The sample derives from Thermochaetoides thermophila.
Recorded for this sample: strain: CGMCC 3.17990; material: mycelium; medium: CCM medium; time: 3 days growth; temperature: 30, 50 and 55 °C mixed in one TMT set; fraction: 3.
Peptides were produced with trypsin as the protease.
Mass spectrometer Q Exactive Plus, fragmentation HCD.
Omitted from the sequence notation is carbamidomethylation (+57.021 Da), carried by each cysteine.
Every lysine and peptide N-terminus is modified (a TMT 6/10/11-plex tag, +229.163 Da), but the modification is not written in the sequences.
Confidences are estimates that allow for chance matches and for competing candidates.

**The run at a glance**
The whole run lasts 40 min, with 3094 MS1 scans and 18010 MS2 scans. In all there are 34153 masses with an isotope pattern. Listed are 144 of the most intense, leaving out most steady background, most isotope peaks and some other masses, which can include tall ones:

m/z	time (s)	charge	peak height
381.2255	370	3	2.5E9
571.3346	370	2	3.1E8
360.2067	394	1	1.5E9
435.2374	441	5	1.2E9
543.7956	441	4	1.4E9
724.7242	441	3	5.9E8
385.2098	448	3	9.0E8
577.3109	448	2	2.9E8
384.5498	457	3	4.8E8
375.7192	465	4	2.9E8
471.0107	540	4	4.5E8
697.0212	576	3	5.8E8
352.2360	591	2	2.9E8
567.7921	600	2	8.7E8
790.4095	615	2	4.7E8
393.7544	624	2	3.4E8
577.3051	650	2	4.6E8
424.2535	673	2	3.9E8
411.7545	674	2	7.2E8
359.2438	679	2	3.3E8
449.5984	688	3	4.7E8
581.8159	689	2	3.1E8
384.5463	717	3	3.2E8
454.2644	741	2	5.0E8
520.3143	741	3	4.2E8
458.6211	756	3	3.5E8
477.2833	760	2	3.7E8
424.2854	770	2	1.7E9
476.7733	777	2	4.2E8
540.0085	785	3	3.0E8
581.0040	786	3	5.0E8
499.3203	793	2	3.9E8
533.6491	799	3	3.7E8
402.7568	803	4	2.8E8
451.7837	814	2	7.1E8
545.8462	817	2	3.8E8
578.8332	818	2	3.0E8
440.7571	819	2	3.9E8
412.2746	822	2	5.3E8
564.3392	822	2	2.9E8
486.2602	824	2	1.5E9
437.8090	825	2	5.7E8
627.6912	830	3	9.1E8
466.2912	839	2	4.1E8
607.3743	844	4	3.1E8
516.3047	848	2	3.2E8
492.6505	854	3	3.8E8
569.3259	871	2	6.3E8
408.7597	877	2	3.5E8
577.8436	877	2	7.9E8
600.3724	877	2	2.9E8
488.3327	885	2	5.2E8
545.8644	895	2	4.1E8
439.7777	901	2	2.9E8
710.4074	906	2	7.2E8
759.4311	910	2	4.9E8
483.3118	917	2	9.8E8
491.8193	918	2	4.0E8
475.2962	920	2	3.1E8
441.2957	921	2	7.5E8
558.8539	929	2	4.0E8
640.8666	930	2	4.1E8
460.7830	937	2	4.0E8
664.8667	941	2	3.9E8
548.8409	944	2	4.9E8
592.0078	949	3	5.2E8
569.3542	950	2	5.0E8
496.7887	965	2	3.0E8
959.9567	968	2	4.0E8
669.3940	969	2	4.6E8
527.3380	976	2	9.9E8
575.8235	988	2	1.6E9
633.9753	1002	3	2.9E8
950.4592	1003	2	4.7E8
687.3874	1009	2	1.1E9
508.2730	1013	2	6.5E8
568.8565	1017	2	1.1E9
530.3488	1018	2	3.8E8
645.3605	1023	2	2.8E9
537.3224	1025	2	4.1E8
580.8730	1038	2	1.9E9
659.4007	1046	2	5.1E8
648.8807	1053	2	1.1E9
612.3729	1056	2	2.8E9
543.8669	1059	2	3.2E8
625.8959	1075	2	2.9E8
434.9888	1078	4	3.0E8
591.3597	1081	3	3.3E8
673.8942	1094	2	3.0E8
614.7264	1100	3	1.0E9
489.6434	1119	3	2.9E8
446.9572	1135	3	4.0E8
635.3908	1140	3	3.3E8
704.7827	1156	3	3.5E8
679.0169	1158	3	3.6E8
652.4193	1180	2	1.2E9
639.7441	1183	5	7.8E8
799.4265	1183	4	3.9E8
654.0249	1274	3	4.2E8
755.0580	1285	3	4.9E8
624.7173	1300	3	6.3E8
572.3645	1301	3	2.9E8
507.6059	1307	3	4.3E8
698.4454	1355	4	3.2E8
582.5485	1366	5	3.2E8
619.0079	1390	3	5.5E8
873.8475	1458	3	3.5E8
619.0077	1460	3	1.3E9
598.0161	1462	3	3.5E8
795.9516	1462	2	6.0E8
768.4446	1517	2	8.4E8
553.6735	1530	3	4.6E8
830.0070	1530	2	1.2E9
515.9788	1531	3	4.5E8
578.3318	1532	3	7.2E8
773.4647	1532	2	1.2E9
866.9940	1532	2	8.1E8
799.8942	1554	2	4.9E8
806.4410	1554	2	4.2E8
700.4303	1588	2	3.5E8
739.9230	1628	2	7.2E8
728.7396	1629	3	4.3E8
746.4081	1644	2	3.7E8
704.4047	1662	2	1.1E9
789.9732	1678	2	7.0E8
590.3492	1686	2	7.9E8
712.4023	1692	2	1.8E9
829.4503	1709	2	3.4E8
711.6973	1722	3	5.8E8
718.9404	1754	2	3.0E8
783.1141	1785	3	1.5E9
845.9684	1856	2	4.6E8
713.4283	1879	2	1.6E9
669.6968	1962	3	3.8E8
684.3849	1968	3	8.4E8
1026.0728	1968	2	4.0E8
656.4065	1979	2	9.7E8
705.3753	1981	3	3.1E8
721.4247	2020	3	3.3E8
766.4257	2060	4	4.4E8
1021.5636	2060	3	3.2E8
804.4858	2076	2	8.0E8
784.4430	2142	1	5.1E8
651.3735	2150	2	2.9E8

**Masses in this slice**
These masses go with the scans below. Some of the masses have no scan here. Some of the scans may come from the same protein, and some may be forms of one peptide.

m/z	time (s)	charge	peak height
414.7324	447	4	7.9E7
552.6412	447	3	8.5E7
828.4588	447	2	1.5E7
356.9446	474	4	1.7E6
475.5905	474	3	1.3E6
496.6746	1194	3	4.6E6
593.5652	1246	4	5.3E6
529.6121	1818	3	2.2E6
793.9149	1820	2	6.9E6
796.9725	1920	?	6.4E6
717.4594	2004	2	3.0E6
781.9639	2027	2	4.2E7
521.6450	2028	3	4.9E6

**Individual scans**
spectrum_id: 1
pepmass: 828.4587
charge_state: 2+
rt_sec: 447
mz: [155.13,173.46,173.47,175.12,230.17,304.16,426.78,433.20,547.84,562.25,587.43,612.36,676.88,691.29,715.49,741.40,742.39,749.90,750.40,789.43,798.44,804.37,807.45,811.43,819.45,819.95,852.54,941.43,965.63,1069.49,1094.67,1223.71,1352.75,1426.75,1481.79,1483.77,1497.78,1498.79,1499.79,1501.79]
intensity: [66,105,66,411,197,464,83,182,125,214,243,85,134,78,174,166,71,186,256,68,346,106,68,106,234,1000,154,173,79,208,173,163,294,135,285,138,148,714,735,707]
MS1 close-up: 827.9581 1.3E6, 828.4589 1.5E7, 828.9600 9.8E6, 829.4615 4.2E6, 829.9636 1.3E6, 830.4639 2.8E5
Peptide: KQHLEEEER [firm, 99%]
Protein: NADH-ubiquinone oxidoreductase-like protein (CTHT_0009140, G0S086, Chaetomium thermophilum)
Peak annotations: 175.12 y1, 230.17 cleaved tag, 304.16 y2, 433.20 y3, 547.84 b5^2, 562.25 y4, 587.43 b1, 612.36 b6^2, 676.88 b7^2, 691.29 y5, 715.49 b2, 741.40 b8^2, 804.37 y6, 819.45 prec-18^2, 819.95 prec-17^2, 852.54 b3, 941.43 y7, 965.63 b4, 1069.49 y8, 1094.67 b5, 1223.71 b6, 1352.75 b7, 1481.79 b8

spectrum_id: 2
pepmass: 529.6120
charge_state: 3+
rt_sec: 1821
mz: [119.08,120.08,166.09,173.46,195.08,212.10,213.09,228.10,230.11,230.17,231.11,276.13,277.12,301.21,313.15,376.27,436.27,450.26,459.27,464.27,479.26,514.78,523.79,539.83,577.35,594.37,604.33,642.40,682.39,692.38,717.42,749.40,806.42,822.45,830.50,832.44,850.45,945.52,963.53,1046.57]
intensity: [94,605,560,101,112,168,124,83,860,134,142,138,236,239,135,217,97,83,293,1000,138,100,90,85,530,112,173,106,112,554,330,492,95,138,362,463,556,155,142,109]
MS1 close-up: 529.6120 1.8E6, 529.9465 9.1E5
Peptide: AYLDGTLTQTQF [firm, 99%]
Protein: Casein kinase II subunit alpha (CTHT_0060510, G0SF20, Chaetomium thermophilum)
Peak annotations: 120.08 F immonium, 166.09 y1, 212.10 int TQ-18, 230.11 int TQ, 230.17 cleaved tag, 276.13 y2-18, 277.12 y2-17, 301.21 b1, 436.27 a2, 464.27 b2, 577.35 b3, 692.38 b4, 749.40 b5, 822.45 a6, 832.44 b6-18, 850.45 b6, 945.52 b7-18, 963.53 b7, 1046.57 b8-18

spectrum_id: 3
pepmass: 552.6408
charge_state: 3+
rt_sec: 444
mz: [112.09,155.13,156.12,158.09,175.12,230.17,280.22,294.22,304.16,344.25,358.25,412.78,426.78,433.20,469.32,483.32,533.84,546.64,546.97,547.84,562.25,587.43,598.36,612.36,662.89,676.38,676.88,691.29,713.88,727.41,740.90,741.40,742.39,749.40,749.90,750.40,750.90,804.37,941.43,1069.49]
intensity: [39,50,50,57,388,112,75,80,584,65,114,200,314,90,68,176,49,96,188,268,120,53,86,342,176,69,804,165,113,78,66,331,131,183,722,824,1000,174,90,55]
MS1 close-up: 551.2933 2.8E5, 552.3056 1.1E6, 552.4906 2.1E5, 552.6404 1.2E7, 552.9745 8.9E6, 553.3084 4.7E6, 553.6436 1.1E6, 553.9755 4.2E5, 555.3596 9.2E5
Same neutral mass as scan 1, at another charge and at about the same time. Shared peaks include scan 1's y1, y2, y3, y4, y5, y6, y7 and y8.
Peptide: KQHLEEEER [firm, 99%]
Protein: NADH-ubiquinone oxidoreductase-like protein (CTHT_0009140, G0S086, Chaetomium thermophilum)
Peak annotations: 112.09 R-17 immonium, 158.09 y1-17, 175.12 y1, 230.17 cleaved tag, 294.22 b1^2, 304.16 y2, 358.25 b2^2, 426.78 b3^2, 433.20 y3, 483.32 b4^2, 546.64 prec-18^3, 546.97 prec-17^3, 547.84 b5^2, 562.25 y4, 587.43 b1, 612.36 b6^2, 676.88 b7^2, 691.29 y5, 741.40 b8^2, 804.37 y6, 941.43 y7, 1069.49 y8

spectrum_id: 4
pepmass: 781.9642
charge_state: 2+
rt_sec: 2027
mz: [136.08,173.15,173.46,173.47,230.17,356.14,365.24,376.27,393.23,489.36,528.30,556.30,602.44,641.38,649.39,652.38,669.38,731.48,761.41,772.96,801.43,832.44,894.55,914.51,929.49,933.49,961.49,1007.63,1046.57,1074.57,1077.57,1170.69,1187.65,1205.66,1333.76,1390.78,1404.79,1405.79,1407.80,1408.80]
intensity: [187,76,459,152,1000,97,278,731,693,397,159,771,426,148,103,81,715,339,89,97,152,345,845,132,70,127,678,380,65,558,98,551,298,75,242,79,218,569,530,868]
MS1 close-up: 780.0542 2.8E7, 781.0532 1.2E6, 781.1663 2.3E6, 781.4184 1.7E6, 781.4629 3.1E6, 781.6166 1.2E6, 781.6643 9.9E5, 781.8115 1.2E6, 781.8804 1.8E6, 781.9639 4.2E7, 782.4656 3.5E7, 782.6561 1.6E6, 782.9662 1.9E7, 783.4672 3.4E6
Peptide: YYIYELLK [firm, 99%]
Protein: Casein kinase II subunit alpha (CTHT_0060510, G0SF20, Chaetomium thermophilum)
Peak annotations: 136.08 Y immonium, 230.17 cleaved tag, 365.24 a1, 376.27 y1, 393.23 b1, 489.36 y2, 528.30 a2, 556.30 b2, 602.44 y3, 641.38 a3, 669.38 b3, 731.48 y4, 772.96 prec-18^2, 832.44 b4, 894.55 y5, 933.49 a5, 961.49 b5, 1007.63 y6, 1046.57 a6, 1074.57 b6, 1170.69 y7, 1187.65 b7

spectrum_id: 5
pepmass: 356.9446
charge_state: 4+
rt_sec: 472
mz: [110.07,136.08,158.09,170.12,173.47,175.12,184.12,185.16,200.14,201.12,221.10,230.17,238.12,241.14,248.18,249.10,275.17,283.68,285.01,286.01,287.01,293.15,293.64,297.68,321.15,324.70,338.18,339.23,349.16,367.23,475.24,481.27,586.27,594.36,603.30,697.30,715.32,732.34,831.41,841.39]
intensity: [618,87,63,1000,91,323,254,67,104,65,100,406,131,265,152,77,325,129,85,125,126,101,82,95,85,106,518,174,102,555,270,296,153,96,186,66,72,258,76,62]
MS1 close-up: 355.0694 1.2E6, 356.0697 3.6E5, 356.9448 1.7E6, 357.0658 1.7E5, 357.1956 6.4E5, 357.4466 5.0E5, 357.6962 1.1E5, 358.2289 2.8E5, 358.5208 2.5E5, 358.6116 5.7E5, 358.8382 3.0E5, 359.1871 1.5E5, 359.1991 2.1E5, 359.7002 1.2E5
Peptide: HNLVEQHYR [firm, 99%]
Protein: BHLH domain-containing protein (CTHT_0035840, G0S719, Chaetomium thermophilum)
Peak annotations: 110.07 H immonium, 136.08 Y immonium, 158.09 y1-17, 175.12 y1, 184.12 b1^2, 230.17 cleaved tag, 238.12 y3^2, 241.14 b2^2, 293.64 y4-17^2, 297.68 b3^2, 321.15 y2-17, 338.18 y2, 339.23 a1, 367.23 b1, 475.24 y3, 481.27 b2, 586.27 y4-17, 594.36 b3, 603.30 y4, 715.32 y5-17, 732.34 y5, 831.41 y6

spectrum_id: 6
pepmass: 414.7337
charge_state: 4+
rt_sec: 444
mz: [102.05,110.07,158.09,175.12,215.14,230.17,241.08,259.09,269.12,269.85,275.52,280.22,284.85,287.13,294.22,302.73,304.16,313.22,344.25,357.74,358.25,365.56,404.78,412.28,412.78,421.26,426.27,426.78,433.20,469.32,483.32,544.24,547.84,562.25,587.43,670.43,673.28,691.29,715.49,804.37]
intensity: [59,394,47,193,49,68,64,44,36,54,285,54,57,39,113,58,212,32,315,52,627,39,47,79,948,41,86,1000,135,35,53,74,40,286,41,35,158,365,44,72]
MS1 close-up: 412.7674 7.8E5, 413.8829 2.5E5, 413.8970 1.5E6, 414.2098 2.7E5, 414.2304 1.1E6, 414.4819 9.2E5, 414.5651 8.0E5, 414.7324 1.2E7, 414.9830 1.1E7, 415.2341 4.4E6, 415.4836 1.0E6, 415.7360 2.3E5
Same neutral mass as scan 1, at another charge and at about the same time. Recurring here: scan 1's b2, b5^2, y1, y2, y3, y4, y5 and y6.
Peptide: KQHLEEEER [firm, 99%]
Protein: NADH-ubiquinone oxidoreductase-like protein (CTHT_0009140, G0S086, Chaetomium thermophilum)
Peak annotations: 102.05 E immonium, 110.07 H immonium, 158.09 y1-17, 175.12 y1, 230.17 cleaved tag, 241.08 int EE-18, 259.09 int EE, 284.85 b3^3, 287.13 y2-17, 294.22 b1^2, 304.16 y2, 358.25 b2^2, 365.56 b5^3, 426.78 b3^2, 433.20 y3, 483.32 b4^2, 544.24 y4-18, 547.84 b5^2, 562.25 y4, 587.43 b1, 673.28 y5-18, 691.29 y5, 715.49 b2, 804.37 y6

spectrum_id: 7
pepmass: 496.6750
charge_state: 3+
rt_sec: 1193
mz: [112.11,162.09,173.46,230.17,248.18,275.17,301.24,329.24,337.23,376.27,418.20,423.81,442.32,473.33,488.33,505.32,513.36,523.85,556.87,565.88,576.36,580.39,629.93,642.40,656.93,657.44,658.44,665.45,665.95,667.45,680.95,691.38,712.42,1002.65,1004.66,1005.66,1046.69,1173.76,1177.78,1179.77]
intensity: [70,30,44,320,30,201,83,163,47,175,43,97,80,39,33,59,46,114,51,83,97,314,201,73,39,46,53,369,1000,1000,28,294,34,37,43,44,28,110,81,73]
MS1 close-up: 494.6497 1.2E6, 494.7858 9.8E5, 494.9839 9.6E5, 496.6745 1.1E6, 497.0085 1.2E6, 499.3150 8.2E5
Peptide: LVAKLEK [tentative, 40%]; IVEALKK [speculative, 5%]; LVEAIKK [speculative, 5%]
Peak annotations under the best match: 230.17 cleaved tag, 376.27 y1, 442.32 b2, 488.33 y4^2, 505.32 y2, 513.36 b3, 523.85 y5^2, 556.87 b6^2, 1046.69 y5

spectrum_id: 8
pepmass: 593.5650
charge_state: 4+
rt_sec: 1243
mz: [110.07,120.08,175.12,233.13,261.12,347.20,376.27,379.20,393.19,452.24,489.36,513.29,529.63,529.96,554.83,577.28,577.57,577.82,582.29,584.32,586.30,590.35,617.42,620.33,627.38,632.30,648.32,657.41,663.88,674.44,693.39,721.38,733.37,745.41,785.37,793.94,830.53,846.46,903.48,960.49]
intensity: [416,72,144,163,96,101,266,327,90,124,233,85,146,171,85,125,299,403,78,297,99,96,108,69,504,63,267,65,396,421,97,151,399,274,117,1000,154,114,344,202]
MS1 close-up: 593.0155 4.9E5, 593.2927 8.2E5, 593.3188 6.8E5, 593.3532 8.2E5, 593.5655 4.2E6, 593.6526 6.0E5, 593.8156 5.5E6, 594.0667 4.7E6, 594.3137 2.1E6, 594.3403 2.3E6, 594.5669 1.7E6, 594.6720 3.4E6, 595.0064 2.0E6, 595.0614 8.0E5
Peptide: EAM(+15.99)AHPYFAPIRDPEILR [firm, 99%]
Protein: Casein kinase II subunit alpha (CTHT_0060510, G0SF20, Chaetomium thermophilum)
Peak annotations: 110.07 H immonium, 120.08 F immonium, 175.12 y1, 233.13 int PY-28, 261.12 int PY, 393.19 b5^2, 513.29 b3-64, 529.63 y13^3, 529.96 y13^3 M+1, 554.83 y9^2, 577.28 b3, 577.57 prec-64^4, 577.82 prec-64^4 M+1, 582.29 b13^3, 584.32 b4-64, 590.35 y10^2, 620.33 a4, 627.38 y5, 632.30 b9^2, 648.32 b4, 663.88 y11^2, 721.38 b5-64, 745.41 y12^2, 785.37 b5, 793.94 y13^2

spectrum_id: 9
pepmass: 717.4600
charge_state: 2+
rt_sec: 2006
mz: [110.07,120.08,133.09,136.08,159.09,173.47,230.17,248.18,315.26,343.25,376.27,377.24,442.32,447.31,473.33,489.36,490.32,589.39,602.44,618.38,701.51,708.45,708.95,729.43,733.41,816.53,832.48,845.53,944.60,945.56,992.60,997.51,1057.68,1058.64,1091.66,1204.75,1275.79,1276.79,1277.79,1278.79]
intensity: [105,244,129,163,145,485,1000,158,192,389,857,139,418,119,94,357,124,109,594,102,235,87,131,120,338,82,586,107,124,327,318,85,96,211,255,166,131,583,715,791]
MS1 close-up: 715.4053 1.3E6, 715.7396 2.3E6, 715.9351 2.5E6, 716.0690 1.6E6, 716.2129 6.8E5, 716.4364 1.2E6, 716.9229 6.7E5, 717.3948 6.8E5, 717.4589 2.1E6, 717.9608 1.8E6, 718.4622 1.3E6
Peptide: FLQDVLLK [firm, 99%]
Protein: SUN domain-containing protein (CTHT_0022550, G0S4E7, Chaetomium thermophilum)
Peak annotations: 120.08 F immonium, 230.17 cleaved tag, 376.27 y1, 377.24 b1, 489.36 y2, 490.32 b2, 602.44 y3, 618.38 b3, 701.51 y4, 708.45 prec-18^2, 708.95 prec-18^2 M+1, 733.41 b4, 816.53 y5, 832.48 b5, 944.60 y6, 945.56 b6, 1057.68 y7, 1058.64 b7

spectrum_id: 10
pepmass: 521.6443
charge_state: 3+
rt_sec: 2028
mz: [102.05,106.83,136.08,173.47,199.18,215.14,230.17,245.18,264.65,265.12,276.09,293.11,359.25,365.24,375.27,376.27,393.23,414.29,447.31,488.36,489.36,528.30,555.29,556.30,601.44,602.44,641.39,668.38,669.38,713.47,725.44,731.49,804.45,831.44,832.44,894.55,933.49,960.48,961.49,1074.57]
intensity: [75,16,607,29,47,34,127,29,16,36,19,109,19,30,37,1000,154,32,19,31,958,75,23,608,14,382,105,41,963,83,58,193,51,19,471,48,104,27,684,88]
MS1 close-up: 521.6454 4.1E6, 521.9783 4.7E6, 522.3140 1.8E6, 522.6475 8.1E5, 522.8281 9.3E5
The same neutral mass as scan 4, at another charge and at about the same time. Recurring here: scan 4's b4, b5, b6, y1, y2, y3, y4 and y5.
Peptide: YYIYELLK [firm, 99%]
Protein: Casein kinase II subunit alpha (CTHT_0060510, G0SF20, Chaetomium thermophilum)
Peak annotations: 102.05 E immonium, 136.08 Y immonium, 230.17 cleaved tag, 245.18 y2^2, 265.12 int YE-28, 293.11 int YE, 359.25 y1-17, 365.24 a1, 376.27 y1, 393.23 b1, 489.36 y2, 528.30 a2, 556.30 b2, 602.44 y3, 641.39 a3, 669.38 b3, 713.47 y4-18, 731.49 y4, 804.45 a4, 832.44 b4, 894.55 y5, 933.49 a5, 961.49 b5, 1074.57 b6

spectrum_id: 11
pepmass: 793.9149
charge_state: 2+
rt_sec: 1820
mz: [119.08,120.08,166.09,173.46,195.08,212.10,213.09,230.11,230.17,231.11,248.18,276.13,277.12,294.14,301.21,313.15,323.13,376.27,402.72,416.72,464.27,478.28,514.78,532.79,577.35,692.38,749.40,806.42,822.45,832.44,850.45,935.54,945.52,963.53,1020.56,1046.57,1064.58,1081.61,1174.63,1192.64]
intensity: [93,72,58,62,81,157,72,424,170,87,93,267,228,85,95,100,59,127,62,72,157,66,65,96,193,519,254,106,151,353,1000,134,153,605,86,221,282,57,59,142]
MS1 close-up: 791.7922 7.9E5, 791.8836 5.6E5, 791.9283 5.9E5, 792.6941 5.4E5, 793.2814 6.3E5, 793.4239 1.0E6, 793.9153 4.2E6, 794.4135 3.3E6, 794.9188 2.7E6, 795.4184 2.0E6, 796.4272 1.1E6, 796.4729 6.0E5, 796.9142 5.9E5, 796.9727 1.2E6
The same neutral mass as scan 2, at another charge and at about the same time. Shared peaks include scan 2's b1, b2, b3, b4, b5, b6, b7 and y1.
Peptide: AYLDGTLTQTQF [firm, 99%]
Protein: Casein kinase II subunit alpha (CTHT_0060510, G0SF20, Chaetomium thermophilum)
Peak annotations: 120.08 F immonium, 166.09 y1, 212.10 int TQ-18, 230.11 int TQ, 230.17 cleaved tag, 276.13 y2-18, 277.12 y2-17, 294.14 y2, 301.21 b1, 464.27 b2, 577.35 b3, 692.38 b4, 749.40 b5, 822.45 a6, 832.44 b6-18, 850.45 b6, 935.54 a7, 945.52 b7-18, 963.53 b7, 1046.57 b8-18, 1064.58 b8, 1174.63 b9-18, 1192.64 b9

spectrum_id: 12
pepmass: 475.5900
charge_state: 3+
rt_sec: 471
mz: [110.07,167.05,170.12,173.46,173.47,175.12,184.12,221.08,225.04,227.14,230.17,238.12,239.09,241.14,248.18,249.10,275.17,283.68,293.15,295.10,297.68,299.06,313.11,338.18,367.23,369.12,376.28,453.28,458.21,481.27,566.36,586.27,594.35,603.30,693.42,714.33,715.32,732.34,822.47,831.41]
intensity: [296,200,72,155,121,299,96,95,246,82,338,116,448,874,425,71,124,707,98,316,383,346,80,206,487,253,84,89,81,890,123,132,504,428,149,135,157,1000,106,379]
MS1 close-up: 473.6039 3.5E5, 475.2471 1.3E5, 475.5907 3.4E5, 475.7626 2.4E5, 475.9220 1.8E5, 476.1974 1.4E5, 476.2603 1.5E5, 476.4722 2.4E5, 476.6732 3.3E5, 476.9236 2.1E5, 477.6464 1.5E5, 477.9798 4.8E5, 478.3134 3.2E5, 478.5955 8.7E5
The same neutral mass as scan 5, at another charge and at about the same time. Shared peaks include scan 5's b3, b3^2, y1, y2, y3^2, y4, y5 and y6.
Peptide: HNLVEQHYR [firm, 99%]
Protein: BHLH domain-containing protein (CTHT_0035840, G0S719, Chaetomium thermophilum)
Peak annotations: 110.07 H immonium, 175.12 y1, 184.12 b1^2, 230.17 cleaved tag, 238.12 y3^2, 241.14 b2^2, 297.68 b3^2, 338.18 y2, 367.23 b1, 453.28 a2, 458.21 y3-17, 481.27 b2, 566.36 a3, 586.27 y4-17, 594.35 b3, 603.30 y4, 693.42 b4, 714.33 y5-18, 715.32 y5-17, 732.34 y5, 822.47 b5, 831.41 y6

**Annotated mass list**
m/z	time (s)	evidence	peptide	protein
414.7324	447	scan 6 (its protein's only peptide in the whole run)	KQHLEEEER	NADH-ubiquinone oxidoreductase-like protein (G0S086) (rests on one peptide)
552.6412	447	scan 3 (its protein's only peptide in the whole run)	KQHLEEEER	NADH-ubiquinone oxidoreductase-like protein (G0S086) (rests on one peptide)
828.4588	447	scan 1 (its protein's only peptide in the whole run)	KQHLEEEER	NADH-ubiquinone oxidoreductase-like protein (G0S086) (rests on one peptide)
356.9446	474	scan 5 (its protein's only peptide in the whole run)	HNLVEQHYR	BHLH domain-containing protein (G0S719) (rests on one peptide)
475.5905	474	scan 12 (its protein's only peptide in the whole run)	HNLVEQHYR	BHLH domain-containing protein (G0S719) (rests on one peptide)
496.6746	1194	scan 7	LVAKLEK (only a guess)	-
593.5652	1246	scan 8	EAM(+15.99)AHPYFAPIRDPEILR	Casein kinase II subunit alpha (G0SF20)
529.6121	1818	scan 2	AYLDGTLTQTQF	Casein kinase II subunit alpha (G0SF20)
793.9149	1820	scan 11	AYLDGTLTQTQF	Casein kinase II subunit alpha (G0SF20)
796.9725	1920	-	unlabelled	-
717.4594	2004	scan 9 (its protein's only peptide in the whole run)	FLQDVLLK	SUN domain-containing protein (G0S4E7) (rests on one peptide)
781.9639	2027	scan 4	YYIYELLK	Casein kinase II subunit alpha (G0SF20)
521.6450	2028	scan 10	YYIYELLK	Casein kinase II subunit alpha (G0SF20)

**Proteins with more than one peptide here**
- Scans 2, 4, 8, 10 and 11: 3 peptides of Casein kinase II subunit alpha (CTHT_0060510, G0SF20, Chaetomium thermophilum). These scans cover residues 219-226 and 407-436 of its 436 residues.